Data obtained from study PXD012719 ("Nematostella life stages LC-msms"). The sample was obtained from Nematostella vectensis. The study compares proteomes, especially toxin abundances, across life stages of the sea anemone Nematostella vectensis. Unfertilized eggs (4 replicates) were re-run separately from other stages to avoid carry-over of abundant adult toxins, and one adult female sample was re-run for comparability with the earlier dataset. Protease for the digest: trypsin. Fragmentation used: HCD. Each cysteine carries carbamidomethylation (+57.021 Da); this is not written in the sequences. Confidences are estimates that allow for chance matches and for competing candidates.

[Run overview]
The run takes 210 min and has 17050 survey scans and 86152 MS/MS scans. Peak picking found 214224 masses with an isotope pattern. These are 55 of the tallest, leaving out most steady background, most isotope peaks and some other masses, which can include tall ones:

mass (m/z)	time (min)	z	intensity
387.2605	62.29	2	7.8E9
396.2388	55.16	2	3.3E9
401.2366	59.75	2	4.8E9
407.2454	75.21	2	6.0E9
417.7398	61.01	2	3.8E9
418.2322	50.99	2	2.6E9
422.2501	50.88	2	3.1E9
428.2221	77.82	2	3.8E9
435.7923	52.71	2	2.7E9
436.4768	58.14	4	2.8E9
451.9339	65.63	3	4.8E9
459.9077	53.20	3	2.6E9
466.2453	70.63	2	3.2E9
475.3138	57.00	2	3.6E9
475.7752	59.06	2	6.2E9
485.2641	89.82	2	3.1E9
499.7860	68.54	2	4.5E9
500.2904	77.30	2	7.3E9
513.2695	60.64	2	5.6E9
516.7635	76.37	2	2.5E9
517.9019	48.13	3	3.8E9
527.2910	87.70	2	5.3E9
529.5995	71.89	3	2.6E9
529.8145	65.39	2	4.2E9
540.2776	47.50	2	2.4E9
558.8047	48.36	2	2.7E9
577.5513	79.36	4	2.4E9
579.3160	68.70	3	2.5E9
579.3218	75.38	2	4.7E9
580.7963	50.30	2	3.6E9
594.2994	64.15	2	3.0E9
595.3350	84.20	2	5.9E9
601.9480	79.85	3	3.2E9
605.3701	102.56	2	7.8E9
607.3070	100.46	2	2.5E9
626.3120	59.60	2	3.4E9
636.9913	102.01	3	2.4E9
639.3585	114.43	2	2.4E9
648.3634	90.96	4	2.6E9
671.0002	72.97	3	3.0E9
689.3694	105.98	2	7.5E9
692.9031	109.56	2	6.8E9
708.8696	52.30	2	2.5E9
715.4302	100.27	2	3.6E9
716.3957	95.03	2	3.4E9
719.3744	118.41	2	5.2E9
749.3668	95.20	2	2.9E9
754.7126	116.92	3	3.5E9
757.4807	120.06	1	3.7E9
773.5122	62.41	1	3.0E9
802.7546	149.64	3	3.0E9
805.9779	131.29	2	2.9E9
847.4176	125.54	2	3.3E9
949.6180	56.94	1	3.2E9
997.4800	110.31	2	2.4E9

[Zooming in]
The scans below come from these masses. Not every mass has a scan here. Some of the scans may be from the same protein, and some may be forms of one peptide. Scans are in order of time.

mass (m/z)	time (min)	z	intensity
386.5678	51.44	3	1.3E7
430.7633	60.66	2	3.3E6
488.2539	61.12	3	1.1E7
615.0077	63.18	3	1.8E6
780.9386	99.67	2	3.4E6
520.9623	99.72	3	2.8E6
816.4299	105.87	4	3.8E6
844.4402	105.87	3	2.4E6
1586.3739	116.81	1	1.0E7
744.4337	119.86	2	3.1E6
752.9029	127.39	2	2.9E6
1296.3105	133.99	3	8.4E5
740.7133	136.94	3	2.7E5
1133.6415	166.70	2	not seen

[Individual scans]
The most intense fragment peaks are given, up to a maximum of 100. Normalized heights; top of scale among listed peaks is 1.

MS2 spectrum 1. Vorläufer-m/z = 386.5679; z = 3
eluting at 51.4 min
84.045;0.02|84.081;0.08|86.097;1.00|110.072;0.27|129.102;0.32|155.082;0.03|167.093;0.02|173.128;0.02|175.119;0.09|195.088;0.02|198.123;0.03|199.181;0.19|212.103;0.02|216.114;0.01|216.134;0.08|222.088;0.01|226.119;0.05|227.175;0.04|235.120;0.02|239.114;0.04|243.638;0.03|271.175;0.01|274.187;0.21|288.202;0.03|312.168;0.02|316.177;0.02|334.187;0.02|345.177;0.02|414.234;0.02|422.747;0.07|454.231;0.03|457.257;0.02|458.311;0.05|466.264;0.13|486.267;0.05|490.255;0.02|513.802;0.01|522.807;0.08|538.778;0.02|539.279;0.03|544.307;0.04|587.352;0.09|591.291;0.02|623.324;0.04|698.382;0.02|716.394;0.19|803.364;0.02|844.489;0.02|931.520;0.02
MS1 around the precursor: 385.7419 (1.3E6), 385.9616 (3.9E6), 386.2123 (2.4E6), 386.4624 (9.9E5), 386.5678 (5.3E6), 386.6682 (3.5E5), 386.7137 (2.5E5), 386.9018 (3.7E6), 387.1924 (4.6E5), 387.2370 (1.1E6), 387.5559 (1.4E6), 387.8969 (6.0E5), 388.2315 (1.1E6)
Assignment: ILSKEEAVLR
Confidence: 99%
Also possible: none in contention
From: Fumarylacetoacetase (NEMVEDRAFT_v1g241460, A7RY01)
Fragment annotation:
- y1, 175.119
- y2, 288.202
- y4, 458.311
- y5, 587.352
- y6, 716.394
- y7, 844.489
- y7 2+, 422.747
- y8, 931.520
- y8 2+, 466.264
- y9 2+, 522.807
- b2, 227.175
- y2-NH3, 271.175
- y6-H2O, 698.382
- y7-NH3 2+, 414.234
- y8-H2O 2+, 457.257
- y9-H2O 2+, 513.802
- a2, 199.181
- SK-H2O internal, 198.123
- SK internal, 216.134
- SKE internal, 345.177
- immonium E-H2O, 84.045
- immonium K-NH3, 84.081
- immonium L/I, 86.097

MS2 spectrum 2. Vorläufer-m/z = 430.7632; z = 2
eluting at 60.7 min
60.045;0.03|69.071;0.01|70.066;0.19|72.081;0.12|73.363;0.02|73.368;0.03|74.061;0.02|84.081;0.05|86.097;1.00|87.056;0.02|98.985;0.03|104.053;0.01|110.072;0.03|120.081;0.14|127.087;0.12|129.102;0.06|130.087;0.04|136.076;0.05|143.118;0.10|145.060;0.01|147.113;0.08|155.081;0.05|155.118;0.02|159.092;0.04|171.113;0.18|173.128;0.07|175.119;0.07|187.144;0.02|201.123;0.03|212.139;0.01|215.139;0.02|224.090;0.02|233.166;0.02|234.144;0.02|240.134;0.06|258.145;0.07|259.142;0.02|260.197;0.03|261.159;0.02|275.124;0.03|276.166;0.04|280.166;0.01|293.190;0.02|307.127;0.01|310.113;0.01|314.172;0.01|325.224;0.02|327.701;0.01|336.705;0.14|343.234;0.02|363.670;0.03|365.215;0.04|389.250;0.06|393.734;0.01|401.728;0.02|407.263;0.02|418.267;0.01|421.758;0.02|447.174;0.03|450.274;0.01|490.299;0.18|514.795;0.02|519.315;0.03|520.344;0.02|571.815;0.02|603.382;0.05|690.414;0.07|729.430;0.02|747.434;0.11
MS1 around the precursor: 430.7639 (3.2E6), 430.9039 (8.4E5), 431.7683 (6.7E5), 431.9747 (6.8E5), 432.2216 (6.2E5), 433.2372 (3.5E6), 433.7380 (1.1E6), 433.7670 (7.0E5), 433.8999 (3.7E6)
Assignment: LKEQKSK
Confidence: 45%
Also possible: none in contention
Fragment annotation:
- y1, 147.113
- y2, 234.144
- y4, 490.299
- y6, 747.434
- y1-H2O, 129.102
- y1-NH3, 130.087
- y6-H2O, 729.430
- y6-H2O 2+, 365.215
- a3, 343.234
- precursor-H2O 2+, 421.758
- immonium S, 60.045
- immonium K-NH3, 84.081
- immonium L/I, 86.097

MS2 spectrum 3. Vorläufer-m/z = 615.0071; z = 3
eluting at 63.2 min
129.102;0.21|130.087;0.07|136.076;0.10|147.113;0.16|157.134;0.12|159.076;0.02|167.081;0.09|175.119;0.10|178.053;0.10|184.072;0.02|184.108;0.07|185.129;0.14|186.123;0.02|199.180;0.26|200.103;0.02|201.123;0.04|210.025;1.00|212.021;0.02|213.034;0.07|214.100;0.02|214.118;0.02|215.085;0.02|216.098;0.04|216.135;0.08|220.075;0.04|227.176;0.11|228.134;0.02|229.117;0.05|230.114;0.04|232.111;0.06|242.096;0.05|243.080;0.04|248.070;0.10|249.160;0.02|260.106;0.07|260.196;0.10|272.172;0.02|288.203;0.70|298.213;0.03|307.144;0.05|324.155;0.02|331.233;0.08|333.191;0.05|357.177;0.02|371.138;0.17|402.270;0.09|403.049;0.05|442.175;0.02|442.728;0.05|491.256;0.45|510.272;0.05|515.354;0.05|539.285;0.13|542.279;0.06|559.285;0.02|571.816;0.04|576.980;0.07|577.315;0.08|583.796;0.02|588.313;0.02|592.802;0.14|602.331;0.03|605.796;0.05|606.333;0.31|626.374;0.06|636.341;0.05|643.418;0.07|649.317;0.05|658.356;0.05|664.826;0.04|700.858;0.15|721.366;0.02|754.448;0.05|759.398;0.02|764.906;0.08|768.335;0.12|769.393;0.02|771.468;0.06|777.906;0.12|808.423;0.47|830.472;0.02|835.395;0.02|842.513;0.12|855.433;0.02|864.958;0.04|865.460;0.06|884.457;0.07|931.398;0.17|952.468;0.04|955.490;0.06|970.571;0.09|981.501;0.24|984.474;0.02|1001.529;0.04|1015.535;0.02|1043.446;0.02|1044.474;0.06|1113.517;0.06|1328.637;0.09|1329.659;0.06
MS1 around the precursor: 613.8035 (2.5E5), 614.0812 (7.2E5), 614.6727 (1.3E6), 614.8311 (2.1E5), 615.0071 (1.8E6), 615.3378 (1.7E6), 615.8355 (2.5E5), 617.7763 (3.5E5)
Assignment: ILSKEEAVLRDNADLR at M+1
Confidence: 99%
Also possible: none in contention
From: Fumarylacetoacetase (NEMVEDRAFT_v1g241460, A7RY01)
Fragment annotation:
- y1, 175.119
- y2, 288.203
- y5, 588.313
- y10 2+, 571.816
- y11 2+, 636.341
- y12 2+, 700.858
- y13 2+, 764.906
- y13 3+, 510.272
- y14 2+, 808.423
- y14 3+, 539.285
- y15 2+, 864.958
- y15 3+, 576.980
- b2, 227.176
- b14 2+, 777.906
- y8-NH3, 955.490
- b14-NH3 2+, 769.393
- a2, 199.180
- y15 3+ isotope, 577.315
- y15 2+ isotope, 865.460

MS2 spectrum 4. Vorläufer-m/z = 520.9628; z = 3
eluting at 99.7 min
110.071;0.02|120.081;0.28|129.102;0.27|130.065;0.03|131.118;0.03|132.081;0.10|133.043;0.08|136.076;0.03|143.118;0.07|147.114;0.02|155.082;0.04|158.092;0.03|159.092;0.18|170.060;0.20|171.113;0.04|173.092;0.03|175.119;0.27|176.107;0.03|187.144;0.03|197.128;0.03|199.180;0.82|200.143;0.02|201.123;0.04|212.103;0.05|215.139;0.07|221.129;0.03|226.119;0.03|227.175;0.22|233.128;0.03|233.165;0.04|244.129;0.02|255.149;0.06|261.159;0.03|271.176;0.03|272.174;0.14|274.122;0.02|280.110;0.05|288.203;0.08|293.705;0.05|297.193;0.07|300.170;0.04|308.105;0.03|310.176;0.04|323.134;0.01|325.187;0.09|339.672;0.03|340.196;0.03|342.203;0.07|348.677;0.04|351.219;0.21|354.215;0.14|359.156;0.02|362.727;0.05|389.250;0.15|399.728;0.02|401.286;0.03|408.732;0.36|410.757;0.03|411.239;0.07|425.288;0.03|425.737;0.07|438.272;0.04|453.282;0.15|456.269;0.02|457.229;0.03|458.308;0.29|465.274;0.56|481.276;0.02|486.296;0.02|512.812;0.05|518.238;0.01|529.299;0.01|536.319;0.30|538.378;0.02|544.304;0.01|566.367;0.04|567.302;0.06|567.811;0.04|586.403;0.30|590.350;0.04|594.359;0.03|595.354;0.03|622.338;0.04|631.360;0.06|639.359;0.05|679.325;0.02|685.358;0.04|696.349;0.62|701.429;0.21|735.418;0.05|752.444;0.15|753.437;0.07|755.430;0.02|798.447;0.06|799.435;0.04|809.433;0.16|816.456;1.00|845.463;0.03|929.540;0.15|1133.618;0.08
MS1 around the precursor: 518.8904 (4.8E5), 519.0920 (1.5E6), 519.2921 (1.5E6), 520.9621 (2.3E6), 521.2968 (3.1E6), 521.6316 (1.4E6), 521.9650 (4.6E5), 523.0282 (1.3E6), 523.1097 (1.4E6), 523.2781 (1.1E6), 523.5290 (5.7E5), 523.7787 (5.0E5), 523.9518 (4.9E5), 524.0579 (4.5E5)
Assignment: WLKPGGIICFTIR
Confidence: 99%
Also possible: none in contention
From: Methyltransferase domain-containing protein (NEMVEDRAFT_v1g240279, A7RRY0)
Fragment annotation:
- y1, 175.119
- y2, 288.203
- y3, 389.250
- y4, 536.319
- y5, 696.349
- y5 2+, 348.677
- y6, 809.433
- y10, 1133.618
- y11 2+, 631.360
- b2, 300.170
- b6, 639.359
- b7, 752.444
- y1-NH3, 158.092
- y2-NH3, 271.176
- y5-NH3, 679.325
- y5-H2O 2+, 339.672
- b3-NH3, 411.239
- b6-NH3, 622.338
- b7-NH3, 735.418
- a2, 272.174
- PGG internal, 212.103
- PGGI internal, 325.187
- KPGG internal, 340.196
- PGGII internal, 438.272
- immonium F, 120.081
- immonium C(cam), 133.043
- immonium W, 159.092

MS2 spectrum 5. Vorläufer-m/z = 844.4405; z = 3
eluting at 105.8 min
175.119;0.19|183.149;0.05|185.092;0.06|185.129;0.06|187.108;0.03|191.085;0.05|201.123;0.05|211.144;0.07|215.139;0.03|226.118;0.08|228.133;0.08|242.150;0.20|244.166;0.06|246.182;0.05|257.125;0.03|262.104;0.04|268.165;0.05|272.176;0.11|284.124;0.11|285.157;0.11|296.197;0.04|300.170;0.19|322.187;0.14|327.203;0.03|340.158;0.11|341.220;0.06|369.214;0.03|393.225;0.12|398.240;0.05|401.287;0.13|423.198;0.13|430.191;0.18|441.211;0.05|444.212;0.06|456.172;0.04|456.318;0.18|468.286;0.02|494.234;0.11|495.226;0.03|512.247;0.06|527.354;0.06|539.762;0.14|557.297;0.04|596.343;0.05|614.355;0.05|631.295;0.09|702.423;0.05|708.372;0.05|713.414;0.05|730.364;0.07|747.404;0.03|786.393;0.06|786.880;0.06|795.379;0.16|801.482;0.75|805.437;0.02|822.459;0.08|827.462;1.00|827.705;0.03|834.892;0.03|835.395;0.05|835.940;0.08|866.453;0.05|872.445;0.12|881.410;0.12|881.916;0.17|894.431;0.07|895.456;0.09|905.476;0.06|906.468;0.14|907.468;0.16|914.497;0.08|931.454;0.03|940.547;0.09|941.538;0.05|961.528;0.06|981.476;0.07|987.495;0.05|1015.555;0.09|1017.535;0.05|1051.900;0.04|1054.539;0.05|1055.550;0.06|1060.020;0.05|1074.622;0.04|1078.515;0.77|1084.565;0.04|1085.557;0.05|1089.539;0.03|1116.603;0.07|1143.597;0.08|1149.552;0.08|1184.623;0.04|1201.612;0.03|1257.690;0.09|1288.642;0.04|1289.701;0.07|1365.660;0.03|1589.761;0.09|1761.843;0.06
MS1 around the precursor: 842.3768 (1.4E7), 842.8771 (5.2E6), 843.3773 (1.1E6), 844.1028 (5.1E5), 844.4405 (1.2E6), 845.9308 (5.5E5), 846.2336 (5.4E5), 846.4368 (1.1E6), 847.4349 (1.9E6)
Assignment: IQVSSVVQVPGANTAPSGESLDAFR at M+2
Confidence: 99%
Also possible: none in contention
From: Solute carrier family 12 member 2 (NEMVEDRAFT_v1g238013, A7RG55)
Fragment annotation:
- y1, 175.119
- y2, 322.187
- y3, 393.225
- y6, 708.372
- y8, 894.431
- y9, 981.476
- y10, 1078.515
- y10 2+, 539.762
- y11, 1149.552
- y16, 1589.761
- y16 2+, 795.379
- y22 3+, 730.364
- b2, 242.150
- b3, 341.220
- b6, 614.355
- b7, 713.414
- b9, 940.547
- y16-NH3 2+, 786.880
- b6-H2O, 596.343
- PGA internal, 226.118
- VVQ internal, 327.203
- PGANT internal, 441.211
- PGANTA internal, 512.247

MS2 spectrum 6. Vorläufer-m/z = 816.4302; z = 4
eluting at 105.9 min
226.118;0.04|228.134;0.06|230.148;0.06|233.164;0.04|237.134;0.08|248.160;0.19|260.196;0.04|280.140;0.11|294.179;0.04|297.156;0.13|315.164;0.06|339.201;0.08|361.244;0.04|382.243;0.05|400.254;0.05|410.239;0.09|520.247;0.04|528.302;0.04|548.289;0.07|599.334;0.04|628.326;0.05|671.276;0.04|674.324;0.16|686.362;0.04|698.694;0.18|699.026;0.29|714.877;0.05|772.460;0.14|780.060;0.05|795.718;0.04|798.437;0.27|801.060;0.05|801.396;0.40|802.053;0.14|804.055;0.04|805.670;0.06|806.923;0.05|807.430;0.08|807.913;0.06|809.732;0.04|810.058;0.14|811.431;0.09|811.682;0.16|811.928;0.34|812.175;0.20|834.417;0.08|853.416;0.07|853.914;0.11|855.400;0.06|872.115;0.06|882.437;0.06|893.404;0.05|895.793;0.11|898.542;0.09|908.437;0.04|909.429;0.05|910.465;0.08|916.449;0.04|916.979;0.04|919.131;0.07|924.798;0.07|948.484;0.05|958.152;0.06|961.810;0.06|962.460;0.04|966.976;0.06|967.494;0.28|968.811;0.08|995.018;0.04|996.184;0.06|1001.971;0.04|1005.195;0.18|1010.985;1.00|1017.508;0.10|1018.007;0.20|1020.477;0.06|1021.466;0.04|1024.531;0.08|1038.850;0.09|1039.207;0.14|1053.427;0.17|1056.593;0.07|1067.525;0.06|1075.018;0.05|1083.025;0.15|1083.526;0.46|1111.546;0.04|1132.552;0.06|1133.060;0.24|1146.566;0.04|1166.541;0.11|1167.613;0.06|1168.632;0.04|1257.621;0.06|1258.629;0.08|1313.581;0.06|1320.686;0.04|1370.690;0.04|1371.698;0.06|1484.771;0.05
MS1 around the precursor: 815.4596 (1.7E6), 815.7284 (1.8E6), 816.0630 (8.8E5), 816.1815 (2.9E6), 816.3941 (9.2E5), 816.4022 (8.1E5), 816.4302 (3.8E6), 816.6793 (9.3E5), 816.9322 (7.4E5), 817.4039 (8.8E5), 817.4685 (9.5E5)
Assignment: no peptide assigned

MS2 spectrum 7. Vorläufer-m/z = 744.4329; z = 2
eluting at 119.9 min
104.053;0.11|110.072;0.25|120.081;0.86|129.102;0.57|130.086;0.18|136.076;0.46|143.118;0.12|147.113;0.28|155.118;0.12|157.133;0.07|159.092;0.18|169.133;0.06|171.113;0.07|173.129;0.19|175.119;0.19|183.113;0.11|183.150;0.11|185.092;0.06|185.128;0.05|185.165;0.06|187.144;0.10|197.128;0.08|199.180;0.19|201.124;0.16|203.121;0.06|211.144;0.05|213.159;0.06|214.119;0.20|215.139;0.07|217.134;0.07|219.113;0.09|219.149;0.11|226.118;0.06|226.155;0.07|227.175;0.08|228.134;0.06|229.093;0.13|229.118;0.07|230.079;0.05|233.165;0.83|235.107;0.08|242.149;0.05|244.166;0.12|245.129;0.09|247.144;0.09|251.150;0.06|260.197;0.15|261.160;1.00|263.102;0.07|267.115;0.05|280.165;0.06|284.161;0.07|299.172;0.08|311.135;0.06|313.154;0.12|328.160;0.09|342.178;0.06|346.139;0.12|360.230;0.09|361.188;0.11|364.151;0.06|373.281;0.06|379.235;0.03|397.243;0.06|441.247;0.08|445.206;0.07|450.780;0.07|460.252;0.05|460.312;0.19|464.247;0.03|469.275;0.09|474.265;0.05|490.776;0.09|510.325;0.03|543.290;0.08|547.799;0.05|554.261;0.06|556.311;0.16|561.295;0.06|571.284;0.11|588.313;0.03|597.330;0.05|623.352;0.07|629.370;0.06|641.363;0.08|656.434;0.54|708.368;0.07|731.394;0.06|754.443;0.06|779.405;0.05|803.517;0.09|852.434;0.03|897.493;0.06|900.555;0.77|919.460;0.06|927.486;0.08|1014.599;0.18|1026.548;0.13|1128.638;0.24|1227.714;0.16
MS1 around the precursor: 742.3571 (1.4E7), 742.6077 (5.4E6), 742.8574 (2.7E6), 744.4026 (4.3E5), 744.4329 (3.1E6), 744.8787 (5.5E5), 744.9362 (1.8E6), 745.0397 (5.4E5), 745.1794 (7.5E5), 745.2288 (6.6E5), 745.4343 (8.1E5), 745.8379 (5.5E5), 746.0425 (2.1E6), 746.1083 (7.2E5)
Assignment: IFVNNPFPVSLLK
Confidence: 99%
Also possible: none in contention
From: Intraflagellar transport protein 122 homolog (NEMVEDRAFT_v1g244089, A7SB90)
Fragment annotation:
- y1, 147.113
- y2, 260.197
- y3, 373.281
- y4, 460.312
- y6, 656.434
- y8, 900.555
- y8 2+, 450.780
- y9, 1014.599
- y10, 1128.638
- y11, 1227.714
- b2, 261.160
- b3, 360.230
- b5, 588.313
- y1-H2O, 129.102
- y1-NH3, 130.086
- y10-NH3 2+, 556.311
- b5-NH3, 571.284
- a2, 233.165
- PV-CO internal, 169.133
- SL-CO internal, 173.129
- SL-H2O internal, 183.113
- PV internal, 197.128
- LL-CO internal, 199.180
- SL internal, 201.124
- VN internal, 214.119
- PF-CO internal, 217.134
- FV-CO internal, 219.149
- LL internal, 227.175
- NN internal, 229.093
- PF internal, 245.129
- FV internal, 247.144
- PVS internal, 284.161
- VNN internal, 328.160
- PFP internal, 342.178
- FVN internal, 361.188
- PVSL internal, 397.243
- PFPV internal, 441.247
- PVSLL internal, 510.325
- PFPVSL internal, 641.363
- immonium F, 120.081

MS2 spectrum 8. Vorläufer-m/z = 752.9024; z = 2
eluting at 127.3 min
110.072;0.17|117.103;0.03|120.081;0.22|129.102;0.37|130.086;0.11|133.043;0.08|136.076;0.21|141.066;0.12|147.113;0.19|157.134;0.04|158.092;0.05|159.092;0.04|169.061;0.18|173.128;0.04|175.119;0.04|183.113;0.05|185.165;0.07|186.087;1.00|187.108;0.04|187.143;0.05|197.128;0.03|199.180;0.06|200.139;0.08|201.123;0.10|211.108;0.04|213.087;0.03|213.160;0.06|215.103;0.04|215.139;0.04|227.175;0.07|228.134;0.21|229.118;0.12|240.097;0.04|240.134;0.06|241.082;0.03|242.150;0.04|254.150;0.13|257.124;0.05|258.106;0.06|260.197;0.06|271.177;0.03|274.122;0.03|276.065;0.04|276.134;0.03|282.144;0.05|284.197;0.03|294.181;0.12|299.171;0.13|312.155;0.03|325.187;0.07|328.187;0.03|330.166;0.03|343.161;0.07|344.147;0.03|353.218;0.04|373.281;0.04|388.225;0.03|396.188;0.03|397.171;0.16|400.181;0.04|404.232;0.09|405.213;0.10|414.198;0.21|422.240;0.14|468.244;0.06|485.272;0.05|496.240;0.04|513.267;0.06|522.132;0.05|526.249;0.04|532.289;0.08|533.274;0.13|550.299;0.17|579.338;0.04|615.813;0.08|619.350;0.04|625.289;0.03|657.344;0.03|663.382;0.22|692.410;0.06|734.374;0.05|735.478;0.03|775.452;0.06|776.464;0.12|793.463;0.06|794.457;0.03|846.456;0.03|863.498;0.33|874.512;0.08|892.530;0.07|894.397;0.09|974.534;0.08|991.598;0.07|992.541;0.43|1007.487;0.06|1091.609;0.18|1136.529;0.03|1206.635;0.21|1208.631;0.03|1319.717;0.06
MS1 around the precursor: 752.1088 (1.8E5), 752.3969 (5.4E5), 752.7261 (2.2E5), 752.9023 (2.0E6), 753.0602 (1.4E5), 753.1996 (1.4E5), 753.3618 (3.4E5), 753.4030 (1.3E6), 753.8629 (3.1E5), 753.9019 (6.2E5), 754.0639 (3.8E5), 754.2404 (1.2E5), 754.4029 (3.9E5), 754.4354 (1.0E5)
Assignment: ANLDVESLLQQFK
Confidence: 99%
Also possible: none in contention
From: legumain (NEMVEDRAFT_v1g233595, A7STU6)
Fragment annotation:
- y1, 147.113
- y2, 294.181
- y3, 422.240
- y4, 550.299
- y5, 663.382
- y6, 776.464
- y7, 863.498
- y8, 992.541
- y9, 1091.609
- y10, 1206.635
- y11, 1319.717
- b2, 186.087
- b3, 299.171
- b4, 414.198
- b5, 513.267
- y1-H2O, 129.102
- y1-NH3, 130.086
- y3-H2O, 404.232
- y3-NH3, 405.213
- y4-H2O, 532.289
- y4-NH3, 533.274
- y8-H2O, 974.534
- b2-NH3, 169.061
- b3-NH3, 282.144
- b4-H2O, 396.188
- b4-NH3, 397.171
- b5-NH3, 496.240
- b6-NH3, 625.289
- a2, 158.092
- a3, 271.177
- a5, 485.272
- SL-CO internal, 173.128
- SL-H2O internal, 183.113
- DV-CO internal, 187.108
- LL-CO internal, 199.180
- NL-CO internal, 200.139
- SL internal, 201.123
- DV internal, 215.103
- LL internal, 227.175
- NL internal, 228.134
- LD internal, 229.118
- LQ internal, 242.150
- QQ internal, 257.124
- QF internal, 276.134
- ESL-H2O internal, 312.155
- LDV internal, 328.187
- ESL internal, 330.166
- NLD internal, 343.161
- DVE internal, 344.147
- immonium F, 120.081

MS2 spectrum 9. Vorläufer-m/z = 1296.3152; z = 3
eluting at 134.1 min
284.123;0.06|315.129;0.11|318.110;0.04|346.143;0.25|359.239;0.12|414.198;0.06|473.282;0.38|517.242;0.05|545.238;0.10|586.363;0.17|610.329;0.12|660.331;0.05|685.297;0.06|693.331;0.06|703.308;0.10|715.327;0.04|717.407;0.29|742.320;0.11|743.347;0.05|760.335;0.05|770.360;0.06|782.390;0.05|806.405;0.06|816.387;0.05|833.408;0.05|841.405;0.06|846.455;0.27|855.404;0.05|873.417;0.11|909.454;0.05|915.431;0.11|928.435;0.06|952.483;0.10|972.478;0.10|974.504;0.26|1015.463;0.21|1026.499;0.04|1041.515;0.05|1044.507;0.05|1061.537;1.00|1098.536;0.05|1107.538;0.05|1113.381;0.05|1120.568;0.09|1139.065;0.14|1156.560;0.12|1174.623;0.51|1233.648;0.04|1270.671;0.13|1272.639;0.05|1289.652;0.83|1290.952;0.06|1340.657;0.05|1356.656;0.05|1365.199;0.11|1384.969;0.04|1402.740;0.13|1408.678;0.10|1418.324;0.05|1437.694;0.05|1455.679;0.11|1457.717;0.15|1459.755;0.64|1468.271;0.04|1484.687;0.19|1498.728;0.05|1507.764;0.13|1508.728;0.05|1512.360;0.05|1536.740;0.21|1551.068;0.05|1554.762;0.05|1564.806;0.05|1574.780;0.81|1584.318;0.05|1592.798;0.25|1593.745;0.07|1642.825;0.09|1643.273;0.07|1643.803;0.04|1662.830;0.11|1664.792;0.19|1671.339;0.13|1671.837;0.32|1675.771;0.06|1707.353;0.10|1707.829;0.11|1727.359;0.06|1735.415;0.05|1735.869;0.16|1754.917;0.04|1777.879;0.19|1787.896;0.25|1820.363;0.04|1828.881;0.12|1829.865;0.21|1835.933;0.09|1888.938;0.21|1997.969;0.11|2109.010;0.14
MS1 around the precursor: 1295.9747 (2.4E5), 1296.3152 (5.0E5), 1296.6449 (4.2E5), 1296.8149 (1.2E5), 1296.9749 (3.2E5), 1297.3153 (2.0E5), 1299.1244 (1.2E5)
Assignment: VMDAGAGTGIVGEHLQQLGYTNVDGLDISQEMLNIAR at M+1
Confidence: 99%
Also possible: none in contention
From: Methyltransferase domain-containing protein (NEMVEDRAFT_v1g240279, A7RRY0)
Fragment annotation:
- y3, 359.239
- y4, 473.282
- y5, 586.363
- y6, 717.407
- y7, 846.455
- y8, 974.504
- y9, 1061.537
- y10, 1174.623
- y11, 1289.652
- y12, 1402.740
- y13, 1459.755
- y14, 1574.780
- y16, 1787.896
- y17, 1888.938
- y18 2+, 1026.499
- y19, 2109.010
- y26 2+, 1457.717
- y30 2+, 1642.825
- y31 2+, 1671.339
- b3, 346.143
- b6, 545.238
- b8, 703.308
- b9, 760.335
- b10, 873.417
- b11, 972.478
- b15, 1408.678
- b16, 1536.740
- b17, 1664.792
- b18, 1777.879
- b20, 1997.969
- b23 2+, 1156.560
- b27 2+, 1356.656
- y9-NH3, 1044.507
- y11-NH3, 1272.639
- y27-NH3 2+, 1498.728
- y31-NH3 2+, 1662.830
- b8-H2O, 685.297
- b9-H2O, 742.320
- b10-H2O, 855.404
- b19-NH3 2+, 909.454
- b21-NH3 2+, 1041.515
- b22-NH3 2+, 1098.536
- a6, 517.242
- DAGA internal, 315.129
- MDA internal, 318.110
- y31 2+ isotope, 1671.837

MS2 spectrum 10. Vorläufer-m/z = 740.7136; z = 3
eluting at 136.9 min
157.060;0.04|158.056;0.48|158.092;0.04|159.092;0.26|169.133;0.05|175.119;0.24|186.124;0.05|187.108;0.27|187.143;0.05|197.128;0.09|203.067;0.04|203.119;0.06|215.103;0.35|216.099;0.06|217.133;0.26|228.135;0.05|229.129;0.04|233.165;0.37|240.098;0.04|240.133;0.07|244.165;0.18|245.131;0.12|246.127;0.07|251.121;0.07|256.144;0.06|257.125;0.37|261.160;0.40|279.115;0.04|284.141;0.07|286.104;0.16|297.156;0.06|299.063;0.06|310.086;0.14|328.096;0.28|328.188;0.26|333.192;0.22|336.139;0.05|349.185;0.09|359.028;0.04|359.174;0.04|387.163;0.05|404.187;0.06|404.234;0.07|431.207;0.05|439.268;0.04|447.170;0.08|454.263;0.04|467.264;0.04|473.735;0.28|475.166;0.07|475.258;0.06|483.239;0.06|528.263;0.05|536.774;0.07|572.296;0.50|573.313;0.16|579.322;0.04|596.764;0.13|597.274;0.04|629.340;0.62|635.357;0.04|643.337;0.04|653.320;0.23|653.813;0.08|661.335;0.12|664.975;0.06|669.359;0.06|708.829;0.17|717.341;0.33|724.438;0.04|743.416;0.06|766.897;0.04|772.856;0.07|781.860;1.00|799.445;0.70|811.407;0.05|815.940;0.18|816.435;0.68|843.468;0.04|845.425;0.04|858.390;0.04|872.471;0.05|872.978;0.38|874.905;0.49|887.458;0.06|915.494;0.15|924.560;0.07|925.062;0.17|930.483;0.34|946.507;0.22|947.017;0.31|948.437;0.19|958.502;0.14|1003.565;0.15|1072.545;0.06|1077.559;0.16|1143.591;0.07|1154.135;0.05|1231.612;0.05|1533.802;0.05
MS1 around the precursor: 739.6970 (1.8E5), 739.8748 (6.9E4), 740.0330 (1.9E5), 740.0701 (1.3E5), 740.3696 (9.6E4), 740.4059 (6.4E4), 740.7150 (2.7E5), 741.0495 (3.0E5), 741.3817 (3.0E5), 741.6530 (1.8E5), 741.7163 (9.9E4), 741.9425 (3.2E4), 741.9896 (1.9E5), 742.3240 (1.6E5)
Assignment: [Carbamyl]-NVFKEPSLNAFMGLGPAAWK
Confidence: 85%
Also possible: none in contention
From: Fumarylacetoacetase (NEMVEDRAFT_v1g241460, A7RY01)
Fragment annotation:
- y2, 333.192
- y3, 404.234
- y4, 475.258
- y6, 629.340
- y8, 799.445
- y9, 930.483
- y10, 1077.559
- b1, 158.056
- b2, 257.125
- b3, 404.187
- b5, 661.335
- b7, 845.425
- b8, 958.502
- b9, 1072.545
- b9 2+, 536.774
- b10, 1143.591
- b10 2+, 572.296
- b2-NH3, 240.098
- b3-NH3, 387.163
- b9-NH3 2+, 528.263
- a2, 229.129
- GLG internal, 228.135
- PAA internal, 240.133
- GPAA internal, 297.156
- FMG internal, 336.139
- MGLG internal, 359.174
- immonium W, 159.092

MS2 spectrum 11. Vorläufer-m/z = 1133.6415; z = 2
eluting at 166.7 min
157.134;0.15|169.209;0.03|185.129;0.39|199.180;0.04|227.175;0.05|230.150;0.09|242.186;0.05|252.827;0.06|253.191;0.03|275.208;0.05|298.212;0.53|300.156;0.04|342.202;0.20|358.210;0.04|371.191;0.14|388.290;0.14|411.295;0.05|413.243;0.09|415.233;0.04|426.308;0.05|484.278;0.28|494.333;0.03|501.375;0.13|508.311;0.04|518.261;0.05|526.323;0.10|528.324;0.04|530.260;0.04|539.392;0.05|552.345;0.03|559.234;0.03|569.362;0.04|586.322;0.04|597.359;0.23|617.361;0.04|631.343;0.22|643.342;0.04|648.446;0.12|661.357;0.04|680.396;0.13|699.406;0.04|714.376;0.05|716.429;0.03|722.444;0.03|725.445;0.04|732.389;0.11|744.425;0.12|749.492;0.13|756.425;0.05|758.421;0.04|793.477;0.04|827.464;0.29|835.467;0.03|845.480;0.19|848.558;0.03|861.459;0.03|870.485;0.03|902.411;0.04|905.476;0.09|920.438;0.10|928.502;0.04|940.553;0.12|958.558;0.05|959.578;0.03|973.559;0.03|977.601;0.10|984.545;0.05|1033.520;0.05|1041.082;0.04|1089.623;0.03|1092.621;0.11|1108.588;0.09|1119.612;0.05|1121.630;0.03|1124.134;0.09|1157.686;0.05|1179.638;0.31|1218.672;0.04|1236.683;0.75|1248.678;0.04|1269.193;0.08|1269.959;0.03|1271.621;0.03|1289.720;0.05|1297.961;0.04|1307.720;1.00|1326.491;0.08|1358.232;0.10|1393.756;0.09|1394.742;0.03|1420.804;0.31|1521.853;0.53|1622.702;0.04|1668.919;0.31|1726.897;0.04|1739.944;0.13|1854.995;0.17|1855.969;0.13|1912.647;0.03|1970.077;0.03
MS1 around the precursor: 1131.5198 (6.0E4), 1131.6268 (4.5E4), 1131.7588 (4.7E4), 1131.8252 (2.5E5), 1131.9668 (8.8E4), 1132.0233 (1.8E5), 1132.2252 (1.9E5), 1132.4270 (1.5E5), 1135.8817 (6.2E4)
Assignment: no peptide assigned

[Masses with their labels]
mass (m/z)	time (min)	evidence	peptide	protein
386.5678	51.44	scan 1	ILSKEEAVLR	Fumarylacetoacetase (A7RY01)
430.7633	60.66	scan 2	LKEQKSK (only a guess)	-
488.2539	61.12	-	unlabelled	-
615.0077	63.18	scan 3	ILSKEEAVLRDNADLR at M+1	Fumarylacetoacetase (A7RY01)
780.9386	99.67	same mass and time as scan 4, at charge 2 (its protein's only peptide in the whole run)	WLKPGGIICFTIR	Methyltransferase domain-containing protein (A7RRY0) (rests on one peptide)
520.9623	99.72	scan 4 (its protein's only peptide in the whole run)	WLKPGGIICFTIR	Methyltransferase domain-containing protein (A7RRY0) (rests on one peptide)
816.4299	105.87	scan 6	unlabelled	-
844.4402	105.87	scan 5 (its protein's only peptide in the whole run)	IQVSSVVQVPGANTAPSGESLDAFR at M+2	Solute carrier family 12 member 2 (A7RG55) (rests on one peptide)
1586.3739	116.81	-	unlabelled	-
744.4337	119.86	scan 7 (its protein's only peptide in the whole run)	IFVNNPFPVSLLK	Intraflagellar transport protein 122 homolog (A7SB90) (rests on one peptide)
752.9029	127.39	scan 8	ANLDVESLLQQFK	legumain (A7STU6)
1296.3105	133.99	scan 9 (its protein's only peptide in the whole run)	VMDAGAGTGIVGEHLQQLGYTNVDGLDISQEMLNIAR at M+1	Methyltransferase domain-containing protein (A7RRY0) (rests on one peptide)
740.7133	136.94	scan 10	[Carbamyl]-NVFKEPSLNAFMGLGPAAWK	Fumarylacetoacetase (A7RY01)
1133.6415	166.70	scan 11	unlabelled	-

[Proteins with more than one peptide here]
- Scans 1, 3 and 10: 3 peptides of Fumarylacetoacetase (NEMVEDRAFT_v1g241460, A7RY01). These scans cover residues 60-79 and 88-103 of its 418 residues.
- Scans 4 and 9: 2 peptides of Methyltransferase domain-containing protein (NEMVEDRAFT_v1g240279, A7RRY0). These scans cover residues 69-105 and 156-168 of its 223 residues.